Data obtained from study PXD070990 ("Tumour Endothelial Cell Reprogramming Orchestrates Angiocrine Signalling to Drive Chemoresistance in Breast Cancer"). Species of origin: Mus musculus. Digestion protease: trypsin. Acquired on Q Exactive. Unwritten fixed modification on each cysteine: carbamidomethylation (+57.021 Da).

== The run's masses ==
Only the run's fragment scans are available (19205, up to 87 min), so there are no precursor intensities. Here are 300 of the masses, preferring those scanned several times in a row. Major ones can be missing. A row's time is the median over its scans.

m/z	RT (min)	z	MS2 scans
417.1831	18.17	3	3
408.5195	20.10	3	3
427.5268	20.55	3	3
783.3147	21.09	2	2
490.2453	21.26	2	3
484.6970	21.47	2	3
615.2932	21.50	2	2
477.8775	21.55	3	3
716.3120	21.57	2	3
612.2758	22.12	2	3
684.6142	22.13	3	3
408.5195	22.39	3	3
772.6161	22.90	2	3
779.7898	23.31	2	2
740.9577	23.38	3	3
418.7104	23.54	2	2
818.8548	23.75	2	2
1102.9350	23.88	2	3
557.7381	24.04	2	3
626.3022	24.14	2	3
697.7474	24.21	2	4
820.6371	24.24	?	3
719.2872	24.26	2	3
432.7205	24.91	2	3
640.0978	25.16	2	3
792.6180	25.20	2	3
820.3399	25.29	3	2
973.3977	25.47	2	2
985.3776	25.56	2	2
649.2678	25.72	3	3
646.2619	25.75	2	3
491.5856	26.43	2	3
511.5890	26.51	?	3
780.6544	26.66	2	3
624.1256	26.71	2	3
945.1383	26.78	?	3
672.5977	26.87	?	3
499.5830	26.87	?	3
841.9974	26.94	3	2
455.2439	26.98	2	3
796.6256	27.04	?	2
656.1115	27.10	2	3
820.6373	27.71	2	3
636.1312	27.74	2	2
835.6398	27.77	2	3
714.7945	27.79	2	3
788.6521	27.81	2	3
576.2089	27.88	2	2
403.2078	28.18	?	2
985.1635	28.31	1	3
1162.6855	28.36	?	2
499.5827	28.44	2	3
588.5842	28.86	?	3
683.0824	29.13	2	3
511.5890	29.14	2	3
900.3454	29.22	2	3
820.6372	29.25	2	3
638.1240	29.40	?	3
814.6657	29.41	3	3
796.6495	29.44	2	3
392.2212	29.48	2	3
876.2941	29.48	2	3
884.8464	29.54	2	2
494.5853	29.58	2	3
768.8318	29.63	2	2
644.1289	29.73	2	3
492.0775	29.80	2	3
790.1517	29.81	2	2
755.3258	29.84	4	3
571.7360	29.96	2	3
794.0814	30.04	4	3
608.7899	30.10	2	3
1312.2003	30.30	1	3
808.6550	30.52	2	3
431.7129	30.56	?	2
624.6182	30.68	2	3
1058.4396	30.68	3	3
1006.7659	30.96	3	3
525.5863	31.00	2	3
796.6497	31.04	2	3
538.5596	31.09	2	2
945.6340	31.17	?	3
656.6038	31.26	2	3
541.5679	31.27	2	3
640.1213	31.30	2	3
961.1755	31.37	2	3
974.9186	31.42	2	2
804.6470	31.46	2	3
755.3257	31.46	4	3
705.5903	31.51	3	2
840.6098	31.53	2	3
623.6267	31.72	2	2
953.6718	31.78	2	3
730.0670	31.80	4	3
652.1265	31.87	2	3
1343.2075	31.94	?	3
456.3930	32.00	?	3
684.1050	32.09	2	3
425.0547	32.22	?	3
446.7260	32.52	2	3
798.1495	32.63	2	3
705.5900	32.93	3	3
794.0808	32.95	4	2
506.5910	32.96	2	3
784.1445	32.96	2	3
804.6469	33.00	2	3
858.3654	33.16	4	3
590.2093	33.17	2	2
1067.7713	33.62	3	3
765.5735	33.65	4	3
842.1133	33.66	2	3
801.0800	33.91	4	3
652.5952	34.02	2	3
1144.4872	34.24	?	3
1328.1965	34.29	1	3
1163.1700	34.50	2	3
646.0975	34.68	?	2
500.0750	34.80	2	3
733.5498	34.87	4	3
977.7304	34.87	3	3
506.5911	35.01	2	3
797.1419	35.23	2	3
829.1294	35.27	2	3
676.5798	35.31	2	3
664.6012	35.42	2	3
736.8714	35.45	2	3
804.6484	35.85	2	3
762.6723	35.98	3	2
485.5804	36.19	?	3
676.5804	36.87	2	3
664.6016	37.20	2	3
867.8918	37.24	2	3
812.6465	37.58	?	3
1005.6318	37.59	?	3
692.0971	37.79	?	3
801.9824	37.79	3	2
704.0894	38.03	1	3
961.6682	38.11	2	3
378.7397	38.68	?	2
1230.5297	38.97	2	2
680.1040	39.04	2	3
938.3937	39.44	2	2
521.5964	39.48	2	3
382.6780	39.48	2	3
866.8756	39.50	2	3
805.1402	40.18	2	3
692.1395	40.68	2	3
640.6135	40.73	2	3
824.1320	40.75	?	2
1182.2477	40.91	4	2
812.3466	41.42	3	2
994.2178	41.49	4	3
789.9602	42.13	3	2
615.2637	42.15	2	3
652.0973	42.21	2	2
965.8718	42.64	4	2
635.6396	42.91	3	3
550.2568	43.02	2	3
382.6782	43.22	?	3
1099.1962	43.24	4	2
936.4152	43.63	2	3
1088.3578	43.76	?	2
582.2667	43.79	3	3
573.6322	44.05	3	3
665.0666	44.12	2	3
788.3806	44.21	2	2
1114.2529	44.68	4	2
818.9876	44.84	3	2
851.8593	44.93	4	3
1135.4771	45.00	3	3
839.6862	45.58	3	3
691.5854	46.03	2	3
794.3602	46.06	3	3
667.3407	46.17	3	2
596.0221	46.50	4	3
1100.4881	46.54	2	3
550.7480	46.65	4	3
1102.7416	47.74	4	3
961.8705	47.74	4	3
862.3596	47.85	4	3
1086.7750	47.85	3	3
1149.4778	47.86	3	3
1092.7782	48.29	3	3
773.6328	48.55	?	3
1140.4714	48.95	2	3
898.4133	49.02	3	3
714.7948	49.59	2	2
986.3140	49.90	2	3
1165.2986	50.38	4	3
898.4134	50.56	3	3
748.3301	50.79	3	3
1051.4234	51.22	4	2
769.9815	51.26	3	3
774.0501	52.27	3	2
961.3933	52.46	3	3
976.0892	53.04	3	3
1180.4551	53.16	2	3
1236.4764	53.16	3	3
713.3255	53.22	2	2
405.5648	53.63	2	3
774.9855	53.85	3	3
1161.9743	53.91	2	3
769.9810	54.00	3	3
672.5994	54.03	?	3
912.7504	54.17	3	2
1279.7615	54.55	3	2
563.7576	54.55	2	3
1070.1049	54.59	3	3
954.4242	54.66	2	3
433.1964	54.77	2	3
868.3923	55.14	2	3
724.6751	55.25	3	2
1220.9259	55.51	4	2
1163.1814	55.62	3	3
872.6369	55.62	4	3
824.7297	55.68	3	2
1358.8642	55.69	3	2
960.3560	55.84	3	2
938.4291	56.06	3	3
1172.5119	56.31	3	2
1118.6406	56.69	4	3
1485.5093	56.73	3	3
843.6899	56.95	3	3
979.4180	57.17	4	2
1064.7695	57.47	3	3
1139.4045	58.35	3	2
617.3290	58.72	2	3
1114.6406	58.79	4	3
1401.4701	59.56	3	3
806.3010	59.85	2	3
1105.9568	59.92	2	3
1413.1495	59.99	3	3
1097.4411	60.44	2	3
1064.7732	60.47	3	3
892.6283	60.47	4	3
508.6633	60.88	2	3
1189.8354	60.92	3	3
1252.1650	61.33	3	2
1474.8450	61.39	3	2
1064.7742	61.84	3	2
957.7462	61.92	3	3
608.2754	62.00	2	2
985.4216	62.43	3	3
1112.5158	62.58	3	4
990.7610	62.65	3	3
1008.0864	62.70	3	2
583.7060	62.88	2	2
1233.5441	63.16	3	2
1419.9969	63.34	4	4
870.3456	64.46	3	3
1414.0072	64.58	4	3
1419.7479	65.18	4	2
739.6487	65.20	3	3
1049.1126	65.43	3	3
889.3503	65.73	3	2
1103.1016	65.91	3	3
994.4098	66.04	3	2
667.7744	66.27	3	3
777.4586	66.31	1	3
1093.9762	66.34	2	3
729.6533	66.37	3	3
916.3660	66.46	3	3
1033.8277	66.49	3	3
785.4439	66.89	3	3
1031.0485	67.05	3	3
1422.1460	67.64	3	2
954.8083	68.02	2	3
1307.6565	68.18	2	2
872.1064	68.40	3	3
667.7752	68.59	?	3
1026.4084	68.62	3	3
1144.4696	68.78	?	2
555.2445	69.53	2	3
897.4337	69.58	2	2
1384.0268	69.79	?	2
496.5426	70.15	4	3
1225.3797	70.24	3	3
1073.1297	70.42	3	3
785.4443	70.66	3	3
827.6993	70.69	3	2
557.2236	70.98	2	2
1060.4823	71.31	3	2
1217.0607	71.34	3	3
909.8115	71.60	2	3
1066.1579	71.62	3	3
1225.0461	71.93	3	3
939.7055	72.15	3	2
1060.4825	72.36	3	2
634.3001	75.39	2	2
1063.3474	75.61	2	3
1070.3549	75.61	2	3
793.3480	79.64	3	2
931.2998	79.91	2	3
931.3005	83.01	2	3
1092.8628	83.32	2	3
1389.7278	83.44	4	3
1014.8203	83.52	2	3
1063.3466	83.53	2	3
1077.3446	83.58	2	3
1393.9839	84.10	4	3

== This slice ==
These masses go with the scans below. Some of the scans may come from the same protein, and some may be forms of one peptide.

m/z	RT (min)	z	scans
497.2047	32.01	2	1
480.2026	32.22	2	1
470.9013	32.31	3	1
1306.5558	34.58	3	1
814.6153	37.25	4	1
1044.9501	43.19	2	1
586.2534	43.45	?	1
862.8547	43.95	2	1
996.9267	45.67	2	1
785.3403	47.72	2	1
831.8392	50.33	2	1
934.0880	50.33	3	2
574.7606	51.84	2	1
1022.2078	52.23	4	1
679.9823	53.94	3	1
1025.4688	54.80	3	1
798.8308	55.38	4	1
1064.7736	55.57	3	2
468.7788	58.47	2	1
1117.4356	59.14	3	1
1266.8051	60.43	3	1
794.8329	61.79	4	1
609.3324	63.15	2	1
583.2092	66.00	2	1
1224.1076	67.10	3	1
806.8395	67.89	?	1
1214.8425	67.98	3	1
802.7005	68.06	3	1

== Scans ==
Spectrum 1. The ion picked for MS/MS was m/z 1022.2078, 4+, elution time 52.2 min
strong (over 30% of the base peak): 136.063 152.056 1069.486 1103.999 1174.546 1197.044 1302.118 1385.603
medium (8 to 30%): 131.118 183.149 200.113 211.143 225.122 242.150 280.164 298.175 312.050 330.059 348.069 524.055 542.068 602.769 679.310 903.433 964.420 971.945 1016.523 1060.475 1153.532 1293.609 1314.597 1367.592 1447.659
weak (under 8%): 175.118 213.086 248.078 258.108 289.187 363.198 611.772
Candidates: {"LQQENNHQETYPLSVS(ph)PVENNHCLPSSPWQESTR": "90%"}
Matched peaks: 175.118: y(1); 183.149: PL-CO internal; 211.143: PL internal; 225.122: b(2)-NH3; 242.150: b(2); 258.108: QE internal; 280.164: PLS-H2O internal; 298.175: PLS internal; 363.198: y(3); 602.769: b(10)-H2O++; 611.772: b(10)++; 903.433: y(7); 1060.475: y(9)-NH3; 1069.486: y(18)++; 1103.999: y(19)-H3PO4++; 1153.532: y(20)-H3PO4++; 1174.546: y(10); 1197.044: y(21)-H3PO4++; 1302.118: y(23)-H3PO4++; 1367.592: b(11)-H2O; 1385.603: b(11); 1447.659: y(12)

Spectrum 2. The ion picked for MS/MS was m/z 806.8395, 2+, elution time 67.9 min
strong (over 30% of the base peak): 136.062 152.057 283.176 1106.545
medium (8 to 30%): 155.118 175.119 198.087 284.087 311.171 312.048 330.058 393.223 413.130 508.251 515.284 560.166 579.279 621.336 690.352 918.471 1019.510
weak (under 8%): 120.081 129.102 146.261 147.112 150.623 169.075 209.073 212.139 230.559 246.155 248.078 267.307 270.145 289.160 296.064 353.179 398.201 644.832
Candidates: {"AGS(ph)ISTLDS(ph)LDFAR": "99%"}
Matched peaks: 120.081: F immonium; 175.119: y(1); 198.087: b(3)-H3PO4; 246.155: y(2); 296.064: b(3); 311.171: b(4)-H3PO4; 393.223: y(3); 398.201: b(5)-H3PO4; 508.251: y(4); 621.336: y(5); 690.352: y(6)-H3PO4; 918.471: y(8)-H3PO4; 1019.510: y(9)-H3PO4; 1106.545: y(10)-H3PO4

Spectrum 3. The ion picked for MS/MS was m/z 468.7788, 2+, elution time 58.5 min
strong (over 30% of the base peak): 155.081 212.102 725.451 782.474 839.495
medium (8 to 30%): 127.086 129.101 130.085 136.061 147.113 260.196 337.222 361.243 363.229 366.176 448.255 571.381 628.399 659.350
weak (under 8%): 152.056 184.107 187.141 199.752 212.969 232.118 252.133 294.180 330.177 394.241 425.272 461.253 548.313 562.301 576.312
Candidates: {"PGGPGPLTLK": "99%"}
Matched peaks: 127.086: a(2); 129.101: y(1)-H2O; 130.085: y(1)-NH3; 147.113: y(1); 155.081: b(2); 184.107: a(3); 212.102: b(3); 252.133: PGP internal; 260.196: y(2); 361.243: y(3); 363.229: y(7)++; 366.176: b(5); 425.272: PLTL internal; 548.313: a(7); 571.381: y(5); 576.312: b(7); 628.399: y(6); 659.350: b(8)-H2O; 725.451: y(7); 782.474: y(8); 839.495: y(9)

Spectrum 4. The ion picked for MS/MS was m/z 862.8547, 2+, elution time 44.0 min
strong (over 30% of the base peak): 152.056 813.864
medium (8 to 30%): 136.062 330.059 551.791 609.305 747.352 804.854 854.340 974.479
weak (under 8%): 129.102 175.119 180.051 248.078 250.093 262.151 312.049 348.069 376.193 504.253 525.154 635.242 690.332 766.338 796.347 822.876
Candidates: {"(pyro)-QNS(ph)DDKLNGWQNSR": "99%"}
Matched peaks: 175.119: y(1); 262.151: y(2); 376.193: y(3); 504.253: y(4); 525.154: b(5)-H3PO4; 551.791: y(9)++; 609.305: y(10)++; 690.332: y(5); 747.352: y(6); 766.338: b(7)-H3PO4; 813.864: precursor-H3PO4++; 854.340: precursor-NH3++; 974.479: y(8)

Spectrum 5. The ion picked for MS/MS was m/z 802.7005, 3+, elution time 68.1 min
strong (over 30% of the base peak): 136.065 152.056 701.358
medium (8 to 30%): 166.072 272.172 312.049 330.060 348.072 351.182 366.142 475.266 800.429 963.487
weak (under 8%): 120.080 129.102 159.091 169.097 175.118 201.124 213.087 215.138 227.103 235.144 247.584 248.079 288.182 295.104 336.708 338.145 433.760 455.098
Candidates: unassigned

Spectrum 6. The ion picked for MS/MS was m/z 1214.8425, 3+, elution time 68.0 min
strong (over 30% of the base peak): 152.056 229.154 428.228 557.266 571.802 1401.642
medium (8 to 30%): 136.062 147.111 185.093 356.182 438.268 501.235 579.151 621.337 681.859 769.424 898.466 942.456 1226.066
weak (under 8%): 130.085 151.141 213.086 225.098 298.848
Candidates: {"TTSTSNPS(ph)S(ph)PAPDWYKDFVTDTDAEVLEHSGK": "5%", "TTSTS(ph)NPSS(ph)PAPDWYKDFVTDTDAEVLEHSGK": "5%", "TT(ph)STSNPSS(ph)PAPDWYKDFVTDTDAEVLEHSGK": "5%", "TTS(ph)TSNPSS(ph)PAPDWYKDFVTDTDAEVLEHSGK": "5%", "something else": "80%"}
These differ only in where the modification sits.
Matched peaks (best match): 130.085: y(1)-NH3; 147.111: y(1); 185.093: b(2)-H2O; 428.228: y(4); 557.266: y(5); 769.424: y(7); 898.466: y(8); 1401.642: y(13)

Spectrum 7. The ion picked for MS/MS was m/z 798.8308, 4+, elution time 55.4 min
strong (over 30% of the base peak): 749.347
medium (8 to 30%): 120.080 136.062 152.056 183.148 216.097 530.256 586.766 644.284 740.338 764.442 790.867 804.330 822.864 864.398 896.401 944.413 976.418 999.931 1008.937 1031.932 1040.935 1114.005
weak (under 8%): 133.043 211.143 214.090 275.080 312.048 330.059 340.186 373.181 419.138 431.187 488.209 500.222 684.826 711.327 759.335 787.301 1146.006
Candidates: {"TNTNVNCPIECFM(ox)PLDVQADRDDS(ph)RE": "99%"}
Matched peaks: 120.080: F immonium; 133.043: C(cam) immonium; 183.148: PI-CO internal; 211.143: PI internal; 216.097: b(2); 275.080: NC internal; 340.186: PIE internal; 373.181: y(3)-H3PO4; 431.187: b(4); 488.209: y(4)-H3PO4; 530.256: b(5); 586.766: y(10)-H3PO4++; 644.284: y(11)-H3PO4++; 749.347: y(13)-H3PO4++; 759.335: y(6)-H3PO4; 787.301: b(7)-NH3; 804.330: b(7); 822.864: y(14)-H3PO4++; 896.401: y(15)-H3PO4++; 976.418: y(16)-H3PO4++; 1040.935: y(17)-H3PO4++; 1146.006: y(19)-H3PO4++

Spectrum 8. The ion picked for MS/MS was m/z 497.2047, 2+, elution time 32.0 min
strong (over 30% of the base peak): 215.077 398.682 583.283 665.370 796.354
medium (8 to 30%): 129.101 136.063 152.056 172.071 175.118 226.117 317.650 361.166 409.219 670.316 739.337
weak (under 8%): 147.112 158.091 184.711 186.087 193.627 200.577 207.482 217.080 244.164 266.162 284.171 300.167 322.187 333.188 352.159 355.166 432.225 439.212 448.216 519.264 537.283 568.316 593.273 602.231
Candidates: {"VGS(ph)SSSSFR": "99%"}
Matched peaks: 129.101: a(2); 158.091: y(1)-NH3; 175.118: y(1); 226.117: b(3)-H3PO4; 322.187: y(2); 398.682: y(8)-H3PO4++; 409.219: y(3); 448.216: precursor-H3PO4++; 583.283: y(5); 670.316: y(6); 739.337: y(7)-H3PO4; 796.354: y(8)-H3PO4

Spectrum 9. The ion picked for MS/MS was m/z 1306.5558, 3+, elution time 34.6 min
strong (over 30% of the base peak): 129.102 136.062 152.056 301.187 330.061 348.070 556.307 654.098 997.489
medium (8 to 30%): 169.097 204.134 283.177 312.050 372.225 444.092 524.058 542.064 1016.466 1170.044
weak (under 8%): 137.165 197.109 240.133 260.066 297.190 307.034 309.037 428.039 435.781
Candidates: no confident match

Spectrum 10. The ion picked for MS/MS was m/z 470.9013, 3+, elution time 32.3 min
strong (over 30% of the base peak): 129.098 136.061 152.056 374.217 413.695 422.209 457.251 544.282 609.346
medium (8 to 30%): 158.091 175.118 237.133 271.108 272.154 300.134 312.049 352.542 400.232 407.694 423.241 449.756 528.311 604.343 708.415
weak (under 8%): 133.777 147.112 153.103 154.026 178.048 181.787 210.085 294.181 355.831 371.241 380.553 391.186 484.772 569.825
Candidates: {"SST(ph)PLHVHTVPR": "70%", "S(ph)STPLHVHTVPR": "20%", "SS(ph)TPLHVHTVPR": "10%"}
These differ only in where the modification sits.
Matched peaks (best match): 158.091: y(1)-NH3; 175.118: y(1); 352.542: y(9)+++; 371.241: y(3); 423.241: y(7)++; 528.311: y(9)++; 569.825: y(10)-H3PO4++; 609.346: y(5); 708.415: y(6)

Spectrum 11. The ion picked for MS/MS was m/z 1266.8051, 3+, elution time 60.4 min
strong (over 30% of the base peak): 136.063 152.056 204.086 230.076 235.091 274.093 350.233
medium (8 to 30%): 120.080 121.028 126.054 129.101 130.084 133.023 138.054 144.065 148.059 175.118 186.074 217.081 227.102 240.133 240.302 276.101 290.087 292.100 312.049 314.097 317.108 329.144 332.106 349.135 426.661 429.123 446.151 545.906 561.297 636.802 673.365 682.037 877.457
Candidates: {"KVNM(ox)ALGFS(ph)DFDLSEGDDDDHDGDDAENDVDNSE": "40%", "KVNM(ox)ALGFSDFDLS(ph)EGDDDDHDGDDAENDVDNSE": "20%", "something else": "40%"}
These differ only in where the modification sits.
Matched peaks (best match): 120.080: F immonium; 148.059: y(1); 217.081: y(2)-H2O; 235.091: y(2); 317.108: DNS internal; 329.144: NDV internal; 332.106: y(3)-NH3; 349.135: y(3); 446.151: y(4)-H2O; 673.365: b(6); 877.457: b(8)

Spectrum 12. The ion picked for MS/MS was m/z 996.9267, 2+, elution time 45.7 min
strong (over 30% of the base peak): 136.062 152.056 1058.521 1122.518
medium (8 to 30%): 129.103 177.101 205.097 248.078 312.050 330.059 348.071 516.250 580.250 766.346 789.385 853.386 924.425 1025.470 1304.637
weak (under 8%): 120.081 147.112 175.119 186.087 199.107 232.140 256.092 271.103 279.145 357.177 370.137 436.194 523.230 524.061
Candidates: {"GFGQSNS(ph)LPTASSVGSGM(ox)GR": "90%", "GFGQS(ph)NSLPTASSVGSGM(ox)GR": "10%"}
These differ only in where the modification sits.
Matched peaks (best match): 120.081: F immonium; 175.119: y(1); 177.101: a(2); 205.097: b(2); 232.140: y(2); 357.177: PTAS internal; 436.194: y(4); 516.250: y(6)-CH4SO; 523.230: y(5); 580.250: y(6); 766.346: y(8); 789.385: y(9)-CH4SO; 853.386: y(9); 924.425: y(10); 1025.470: y(11); 1058.521: y(12)-CH4SO; 1122.518: y(12); 1304.637: y(14)-H3PO4

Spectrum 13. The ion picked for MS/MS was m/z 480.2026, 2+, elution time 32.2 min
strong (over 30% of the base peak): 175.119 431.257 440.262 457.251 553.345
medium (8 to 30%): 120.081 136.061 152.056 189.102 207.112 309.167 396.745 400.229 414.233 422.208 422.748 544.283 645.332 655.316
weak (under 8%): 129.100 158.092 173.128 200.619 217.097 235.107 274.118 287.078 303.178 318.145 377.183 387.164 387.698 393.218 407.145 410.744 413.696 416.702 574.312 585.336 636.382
Candidates: {"S(ph)FTSGPGAR": "90%", "SFT(ph)SGPGAR": "5%"}
These differ only in where the modification sits.
Matched peaks (best match): 120.081: F immonium; 158.092: y(1)-NH3; 175.119: y(1); 200.619: y(4)++; 217.097: b(2)-H3PO4; 287.078: a(2); 303.178: y(3); 318.145: b(3)-H3PO4; 387.698: y(8)-H2O++; 400.229: y(4); 457.251: y(5); 544.283: y(6); 645.332: y(7)

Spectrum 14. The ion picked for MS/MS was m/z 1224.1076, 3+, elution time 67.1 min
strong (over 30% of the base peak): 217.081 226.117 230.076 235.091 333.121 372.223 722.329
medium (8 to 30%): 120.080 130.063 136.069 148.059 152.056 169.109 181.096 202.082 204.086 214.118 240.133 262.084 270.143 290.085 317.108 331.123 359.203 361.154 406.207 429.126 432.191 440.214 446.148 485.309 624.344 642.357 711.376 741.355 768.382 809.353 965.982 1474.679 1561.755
Candidates: {"VNM(ox)ALGFS(ph)DFDLSEGDDDDHDGDDAENDVDNSE": "25%", "VNM(ox)ALGFSDFDLS(ph)EGDDDDHDGDDAENDVDNSE": "25%", "VNM(ox)ALGFSDFDLSEGDDDDHDGDDAENDVDNS(ph)E": "10%", "something else": "40%"}
These differ only in where the modification sits.
Matched peaks (best match): 120.080: F immonium; 148.059: y(1); 214.118: b(2); 217.081: y(2)-H2O; 235.091: y(2); 317.108: DNS internal; 331.123: y(3)-H2O; 333.121: NM(ox)A internal; 361.154: b(3); 432.191: b(4); 446.148: y(4)-H2O

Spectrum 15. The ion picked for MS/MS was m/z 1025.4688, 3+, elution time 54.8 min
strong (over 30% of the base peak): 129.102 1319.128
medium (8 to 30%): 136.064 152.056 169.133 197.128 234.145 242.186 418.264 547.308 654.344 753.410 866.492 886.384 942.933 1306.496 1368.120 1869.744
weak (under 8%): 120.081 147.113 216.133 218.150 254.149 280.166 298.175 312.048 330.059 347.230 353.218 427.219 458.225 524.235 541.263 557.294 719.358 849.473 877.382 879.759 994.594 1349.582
Candidates: {"IKPVTENLVLPSHTGFCQS(ph)S(ph)GDEALSK": "20%", "IKPVTENLVLPS(ph)HTGFCQSS(ph)GDEALSK": "20%", "IKPVTENLVLPS(ph)HTGFCQS(ph)SGDEALSK": "20%", "IKPVTENLVLPSHT(ph)GFCQSS(ph)GDEALSK": "10%", "something else": "30%"}
These differ only in where the modification sits.
Matched peaks (best match): 120.081: F immonium; 129.102: y(1)-H2O; 147.113: y(1); 216.133: y(2)-H2O; 234.145: y(2); 242.186: b(2); 280.166: PVT-H2O internal; 298.175: PVT internal; 347.230: y(3); 418.264: y(4); 427.219: PVTE internal; 458.225: TENL internal; 541.263: PVTEN internal; 547.308: y(5); 654.344: PVTENL internal; 719.358: y(7); 994.594: b(9); 1368.120: y(25)-H3PO4++; 1869.744: y(17)-H3PO4

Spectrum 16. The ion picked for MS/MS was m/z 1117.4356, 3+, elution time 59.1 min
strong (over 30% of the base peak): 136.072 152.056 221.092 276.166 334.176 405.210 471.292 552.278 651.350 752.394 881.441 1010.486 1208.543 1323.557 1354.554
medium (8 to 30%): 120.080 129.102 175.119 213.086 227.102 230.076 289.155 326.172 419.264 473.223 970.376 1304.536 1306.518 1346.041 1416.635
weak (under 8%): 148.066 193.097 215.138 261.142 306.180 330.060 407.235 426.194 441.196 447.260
Candidates: {"YGLLTNTEEHEEM(ox)AS(ph)QDS(ph)EEETVFETR": "85%", "YGLLTNT(ph)EEHEEM(ox)ASQDS(ph)EEETVFETR": "5%"}
These differ only in where the modification sits.
Matched peaks (best match): 120.080: F immonium; 175.119: y(1); 193.097: a(2); 215.138: LT internal; 221.092: b(2); 276.166: y(2); 306.180: a(3); 326.172: y(5)++; 334.176: b(3); 405.210: y(3); 419.264: a(4); 447.260: b(4); 552.278: y(4); 651.350: y(5); 752.394: y(6); 881.441: y(7); 1010.486: y(8); 1208.543: y(10)-H3PO4; 1306.518: y(10); 1323.557: y(11)-H3PO4; 1416.635: b(12)

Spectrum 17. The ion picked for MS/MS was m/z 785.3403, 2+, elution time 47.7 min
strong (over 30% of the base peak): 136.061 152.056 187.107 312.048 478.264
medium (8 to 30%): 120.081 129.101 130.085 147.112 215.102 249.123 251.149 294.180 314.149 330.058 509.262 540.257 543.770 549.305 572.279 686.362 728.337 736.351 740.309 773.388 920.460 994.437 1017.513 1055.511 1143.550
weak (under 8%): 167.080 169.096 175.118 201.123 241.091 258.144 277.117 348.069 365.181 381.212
Candidates: {"DVNGS(ph)PFSHAPSFK": "99%"}
Matched peaks: 120.081: F immonium; 129.101: y(1)-H2O; 130.085: y(1)-NH3; 147.112: y(1); 169.096: AP internal; 187.107: a(2); 215.102: b(2); 294.180: y(2); 381.212: y(3); 478.264: y(4); 509.262: y(9)++; 540.257: PFSHA internal; 543.770: y(10)-H3PO4++; 549.305: y(5); 572.279: y(11)-H3PO4++; 686.362: y(6); 736.351: precursor-H3PO4++; 773.388: y(7); 920.460: y(8); 994.437: b(10)-H3PO4; 1017.513: y(9); 1143.550: y(11)-H3PO4

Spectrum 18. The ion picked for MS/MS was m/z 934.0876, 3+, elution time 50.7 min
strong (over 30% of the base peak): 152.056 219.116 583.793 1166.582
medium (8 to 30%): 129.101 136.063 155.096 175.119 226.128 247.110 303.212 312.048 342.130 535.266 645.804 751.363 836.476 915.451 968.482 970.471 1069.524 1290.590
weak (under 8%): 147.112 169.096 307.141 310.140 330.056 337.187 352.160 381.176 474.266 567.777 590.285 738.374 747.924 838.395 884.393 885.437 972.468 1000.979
Candidates: {"M(ox)VPPDAPSSVSTGS(ph)PQPPSFTYAQQK": "55%", "M(ox)VPPDAPS(ph)SVSTGSPQPPSFTYAQQK": "10%", "M(ox)VPPDAPSSVS(ph)TGSPQPPSFTYAQQK": "10%", "M(ox)VPPDAPSS(ph)VSTGSPQPPSFTYAQQK": "10%", "something else": "15%"}
These differ only in where the modification sits.
Matched peaks (best match): 129.101: y(1)-H2O; 147.112: y(1); 169.096: AP internal; 219.116: a(2); 247.110: b(2); 310.140: PPD internal; 381.176: PPDA internal; 474.266: y(4); 535.266: y(9)++; 583.793: y(10)++; 738.374: y(6); 885.437: y(7); 972.468: y(8); 1069.524: y(9); 1166.582: y(10)

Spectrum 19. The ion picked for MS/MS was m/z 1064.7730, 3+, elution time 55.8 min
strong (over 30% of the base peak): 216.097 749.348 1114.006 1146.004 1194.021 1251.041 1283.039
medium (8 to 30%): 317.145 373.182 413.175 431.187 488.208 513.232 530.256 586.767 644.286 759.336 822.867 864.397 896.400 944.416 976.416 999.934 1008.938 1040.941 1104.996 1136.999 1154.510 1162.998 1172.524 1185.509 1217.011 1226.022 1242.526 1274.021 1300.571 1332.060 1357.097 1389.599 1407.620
Same neutral mass as scan 7, at another charge and at about the same time. The peaks in common include that scan's b(2), b(4) and b(5).
Candidates: {"TNTNVNCPIECFM(ox)PLDVQADRDDS(ph)RE": "99%"}
Matched peaks: 216.097: b(2); 317.145: b(3); 373.182: y(3)-H3PO4; 413.175: b(4)-H2O; 431.187: b(4); 488.208: y(4)-H3PO4; 513.232: b(5)-NH3; 530.256: b(5); 586.767: y(10)-H3PO4++; 644.286: y(11)-H3PO4++; 749.348: y(13)-H3PO4++; 759.336: y(6)-H3PO4; 822.867: y(14)-H3PO4++; 896.400: y(15)-H3PO4++; 976.416: y(16)-H3PO4++; 1040.941: y(17)-H3PO4++; 1146.004: y(19)-H3PO4++; 1172.524: y(10)-H3PO4; 1226.022: y(20)-H3PO4++; 1283.039: y(21)-H3PO4++; 1389.599: y(23)-H3PO4++

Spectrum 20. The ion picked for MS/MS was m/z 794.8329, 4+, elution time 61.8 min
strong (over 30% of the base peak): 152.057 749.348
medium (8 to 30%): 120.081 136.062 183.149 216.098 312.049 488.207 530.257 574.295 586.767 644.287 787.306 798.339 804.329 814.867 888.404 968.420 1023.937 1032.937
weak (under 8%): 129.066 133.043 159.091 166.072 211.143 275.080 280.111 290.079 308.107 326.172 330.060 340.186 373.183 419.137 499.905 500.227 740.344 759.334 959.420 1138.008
Against scan 7, the neutral mass is about 15.99 Da lighter. The peaks in common include that scan's b(2), b(5) and b(7).
Candidates: {"TNTNVNCPIECFMPLDVQADRDDS(ph)RE": "99%"}
Matched peaks: 120.081: F immonium; 133.043: C(cam) immonium; 183.149: PI-CO internal; 211.143: PI internal; 216.098: b(2); 275.080: NC internal; 280.111: CF-CO internal; 290.079: EC internal; 308.107: CF internal; 326.172: PLD internal; 340.186: PIE internal; 373.183: y(3)-H3PO4; 488.207: y(4)-H3PO4; 530.257: b(5); 586.767: y(10)-H3PO4++; 749.348: y(13)-H3PO4++; 759.334: y(6)-H3PO4; 787.306: b(7)-NH3; 798.339: y(13)++; 804.329: b(7); 814.867: y(14)-H3PO4++; 888.404: y(15)-H3PO4++; 968.420: y(16)-H3PO4++; 1032.937: y(17)-H3PO4++; 1138.008: y(19)-H3PO4++

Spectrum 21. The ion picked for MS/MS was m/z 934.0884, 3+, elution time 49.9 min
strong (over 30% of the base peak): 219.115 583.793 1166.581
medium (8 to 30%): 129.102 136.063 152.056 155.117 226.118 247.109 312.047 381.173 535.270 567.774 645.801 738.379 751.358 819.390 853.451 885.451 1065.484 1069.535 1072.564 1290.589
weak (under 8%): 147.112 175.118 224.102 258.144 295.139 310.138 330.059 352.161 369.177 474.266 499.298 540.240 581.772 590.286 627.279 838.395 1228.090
Candidates: {"M(ox)VPPDAPSSVSTGS(ph)PQPPSFTYAQQK": "55%", "M(ox)VPPDAPS(ph)SVSTGSPQPPSFTYAQQK": "10%", "M(ox)VPPDAPSSVS(ph)TGSPQPPSFTYAQQK": "10%", "M(ox)VPPDAPSS(ph)VSTGSPQPPSFTYAQQK": "10%", "something else": "15%"}
These differ only in where the modification sits.
Matched peaks (best match): 129.102: y(1)-H2O; 147.112: y(1); 219.115: a(2); 226.118: PQ internal; 247.109: b(2); 258.144: y(2)-NH3; 310.138: PPD internal; 381.173: PPDA internal; 474.266: y(4); 535.270: y(9)++; 583.793: y(10)++; 627.279: b(6); 738.379: y(6); 885.451: y(7); 1069.535: y(9); 1166.581: y(10)

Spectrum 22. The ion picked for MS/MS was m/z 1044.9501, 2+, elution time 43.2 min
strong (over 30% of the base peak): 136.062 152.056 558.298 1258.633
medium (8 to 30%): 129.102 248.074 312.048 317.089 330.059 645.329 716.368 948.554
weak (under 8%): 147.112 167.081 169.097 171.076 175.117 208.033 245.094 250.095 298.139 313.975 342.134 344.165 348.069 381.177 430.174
Candidates: {"SCSIDTS(ph)PGTSSLASPASQR": "65%", "SCS(ph)IDTSPGTSSLASPASQR": "15%", "SCSIDT(ph)SPGTSSLASPASQR": "5%", "something else": "15%"}
These differ only in where the modification sits.
Matched peaks (best match): 169.097: PA internal; 175.117: y(1); 317.089: b(3)-H2O; 430.174: b(4)-H2O; 558.298: y(5); 645.329: y(6); 716.368: y(7); 1258.633: y(13)

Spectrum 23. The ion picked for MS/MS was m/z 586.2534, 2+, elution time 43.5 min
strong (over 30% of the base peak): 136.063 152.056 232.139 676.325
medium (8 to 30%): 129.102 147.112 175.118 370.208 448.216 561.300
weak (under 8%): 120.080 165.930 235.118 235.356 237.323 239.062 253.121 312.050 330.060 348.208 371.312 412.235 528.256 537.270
Candidates: {"S(ph)NTLDITDGR": "55%", "SNT(ph)LDITDGR": "45%"}
These differ only in where the modification sits.
Matched peaks (best match): 175.118: y(1); 232.139: y(2); 448.216: y(4); 537.270: precursor-H3PO4++; 561.300: y(5); 676.325: y(6)

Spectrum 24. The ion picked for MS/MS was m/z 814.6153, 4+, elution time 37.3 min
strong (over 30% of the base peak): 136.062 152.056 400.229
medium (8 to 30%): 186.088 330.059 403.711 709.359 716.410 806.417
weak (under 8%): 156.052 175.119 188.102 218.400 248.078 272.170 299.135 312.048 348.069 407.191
Candidates: {"(ac)-AGQPSHM(ox)PHGGS(ph)PNHLCHALGPAPPPDPQR": "40%", "(ac)-AGQPS(ph)HM(ox)PHGGSPNHLCHALGPAPPPDPQR": "20%", "something else": "40%"}
These differ only in where the modification sits.
Matched peaks (best match): 175.119: y(1); 299.135: b(3); 400.229: y(3); 403.711: y(7)++; 407.191: PPPD internal; 709.359: y(6); 806.417: y(7)

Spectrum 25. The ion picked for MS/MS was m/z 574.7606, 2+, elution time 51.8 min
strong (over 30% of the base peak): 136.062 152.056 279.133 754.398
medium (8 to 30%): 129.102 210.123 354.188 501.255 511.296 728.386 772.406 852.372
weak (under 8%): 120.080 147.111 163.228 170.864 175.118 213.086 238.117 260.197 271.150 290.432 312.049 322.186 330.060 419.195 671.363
Candidates: no peptide assigned

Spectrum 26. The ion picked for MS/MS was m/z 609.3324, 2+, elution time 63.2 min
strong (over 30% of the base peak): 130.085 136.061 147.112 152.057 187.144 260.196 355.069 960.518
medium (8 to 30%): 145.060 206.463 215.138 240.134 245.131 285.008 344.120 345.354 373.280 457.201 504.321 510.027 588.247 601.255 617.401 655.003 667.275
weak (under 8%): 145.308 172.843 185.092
Candidates: no reliable match

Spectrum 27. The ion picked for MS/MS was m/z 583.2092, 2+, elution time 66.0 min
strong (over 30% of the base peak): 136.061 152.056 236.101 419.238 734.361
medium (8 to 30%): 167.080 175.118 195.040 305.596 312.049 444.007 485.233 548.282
Candidates: {"S(ph)PS(ph)WEPFR": "99%"}
Matched peaks: 167.080: b(2)-H3PO4; 175.118: y(1); 419.238: y(3); 548.282: y(4); 734.361: y(5)

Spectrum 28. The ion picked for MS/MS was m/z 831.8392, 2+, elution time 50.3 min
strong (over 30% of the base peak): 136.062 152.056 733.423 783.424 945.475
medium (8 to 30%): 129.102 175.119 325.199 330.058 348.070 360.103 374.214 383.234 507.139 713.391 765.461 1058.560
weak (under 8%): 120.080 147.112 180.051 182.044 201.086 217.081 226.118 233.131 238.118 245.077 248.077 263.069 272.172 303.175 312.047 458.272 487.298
Candidates: {"DEDM(ox)LYS(ph)PELAQR": "99%"}
Matched peaks: 175.119: y(1); 217.081: a(2); 245.077: b(2); 303.175: y(2); 360.103: b(3); 374.214: y(3); 487.298: y(4); 507.139: b(4); 713.391: y(6); 945.475: y(8)-H3PO4; 1058.560: y(9)-H3PO4

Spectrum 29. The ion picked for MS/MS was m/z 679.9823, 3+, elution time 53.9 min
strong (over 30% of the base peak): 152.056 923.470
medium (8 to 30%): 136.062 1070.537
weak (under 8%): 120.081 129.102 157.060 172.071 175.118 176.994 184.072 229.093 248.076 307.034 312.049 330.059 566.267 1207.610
Candidates: {"GGNSNGALCHFPFLYNNR": "90%"}
Matched peaks: 120.081: F immonium; 175.118: y(1); 229.093: b(3); 566.267: y(4); 923.470: y(7); 1070.537: y(8)

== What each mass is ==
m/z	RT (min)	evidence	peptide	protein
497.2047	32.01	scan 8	VGS(ph)SSSSFR	Krt8 (or a close relative)
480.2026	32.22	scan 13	S(ph)FTSGPGAR (site uncertain)	Krt8 (or a close relative)
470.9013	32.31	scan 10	SST(ph)PLHVHTVPR (site uncertain)	Etv6
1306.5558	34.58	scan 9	unassigned	-
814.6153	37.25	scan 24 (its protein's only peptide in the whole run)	(ac)-AGQPSHM(ox)PHGGS(ph)PNHLCHALGPAPPPDPQR (only a guess)	Nek6, if the peptide is right (rests on one peptide)
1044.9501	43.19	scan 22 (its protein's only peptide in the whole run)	SCSIDTS(ph)PGTSSLASPASQR (site uncertain)	Limk1 (rests on one peptide)
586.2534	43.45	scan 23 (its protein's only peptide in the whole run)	S(ph)NTLDITDGR (site uncertain)	Fryl (rests on one peptide)
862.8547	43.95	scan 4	(pyro)-QNS(ph)DDKLNGWQNSR	Samd4a
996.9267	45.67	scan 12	GFGQSNS(ph)LPTASSVGSGM(ox)GR (site uncertain)	Samd4a
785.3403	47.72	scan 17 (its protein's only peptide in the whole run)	DVNGS(ph)PFSHAPSFK	Fbxo30 (rests on one peptide)
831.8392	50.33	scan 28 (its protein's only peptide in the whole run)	DEDM(ox)LYS(ph)PELAQR	Wbp11 (rests on one peptide)
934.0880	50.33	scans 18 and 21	M(ox)VPPDAPSSVSTGS(ph)PQPPSFTYAQQK (site uncertain)	Zyx
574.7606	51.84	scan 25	unassigned	-
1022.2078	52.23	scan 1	LQQENNHQETYPLSVS(ph)PVENNHCLPSSPWQESTR	Etv6
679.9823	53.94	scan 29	GGNSNGALCHFPFLYNNR	Fn1
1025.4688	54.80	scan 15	IKPVTENLVLPSHTGFCQS(ph)S(ph)GDEALSK (only a guess)	Atrx, if the peptide is right
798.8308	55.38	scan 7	TNTNVNCPIECFM(ox)PLDVQADRDDS(ph)RE	Fn1
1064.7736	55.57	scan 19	TNTNVNCPIECFM(ox)PLDVQADRDDS(ph)RE	Fn1
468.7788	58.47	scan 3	PGGPGPLTLK	Zyx
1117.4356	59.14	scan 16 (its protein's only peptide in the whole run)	YGLLTNTEEHEEM(ox)AS(ph)QDS(ph)EEETVFETR (site uncertain)	Fam174c (rests on one peptide)
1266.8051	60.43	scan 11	KVNM(ox)ALGFS(ph)DFDLSEGDDDDHDGDDAENDVDNSE (only a guess)	Map3k20, if the peptide is right
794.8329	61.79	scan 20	TNTNVNCPIECFMPLDVQADRDDS(ph)RE	Fn1
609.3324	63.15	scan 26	unassigned	-
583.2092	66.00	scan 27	S(ph)PS(ph)WEPFR	Hspb1
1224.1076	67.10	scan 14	VNM(ox)ALGFS(ph)DFDLSEGDDDDHDGDDAENDVDNSE (only a guess)	Map3k20, if the peptide is right
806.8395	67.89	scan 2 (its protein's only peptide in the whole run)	AGS(ph)ISTLDS(ph)LDFAR	Relch (rests on one peptide)
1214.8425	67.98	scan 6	TTSTSNPS(ph)S(ph)PAPDWYKDFVTDTDAEVLEHSGK (only a guess)	Atrx, if the peptide is right
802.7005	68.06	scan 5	unassigned	-

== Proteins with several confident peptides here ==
- Scans 1 and 10: 2 peptides of Transcription factor ETV6 (Etv6, P97360). These scans cover residues 29-40 and 225-258 of its 485 residues.
- Scans 3, 18 and 21: 2 peptides of Zyxin (Zyx, Q62523). These scans cover residues 287-312 and 337-346 of its 564 residues.
- Scans 4 and 12: 2 peptides of Protein Smaug homolog 1 (Samd4a, Q8CBY1). These scans cover residues 181-194 and 567-586 of its 711 residues.
- Scans 7, 19, 20 and 29: 2 peptides of Fibronectin (Fn1, P11276). These scans cover residues 412-429 and 2452-2477 of its 2477 residues.
- Scans 8 and 13: 2 peptides of Keratin, type II cytoskeletal 8 (Krt8, P11679). These scans cover residues 24-32 and 41-49 of its 490 residues.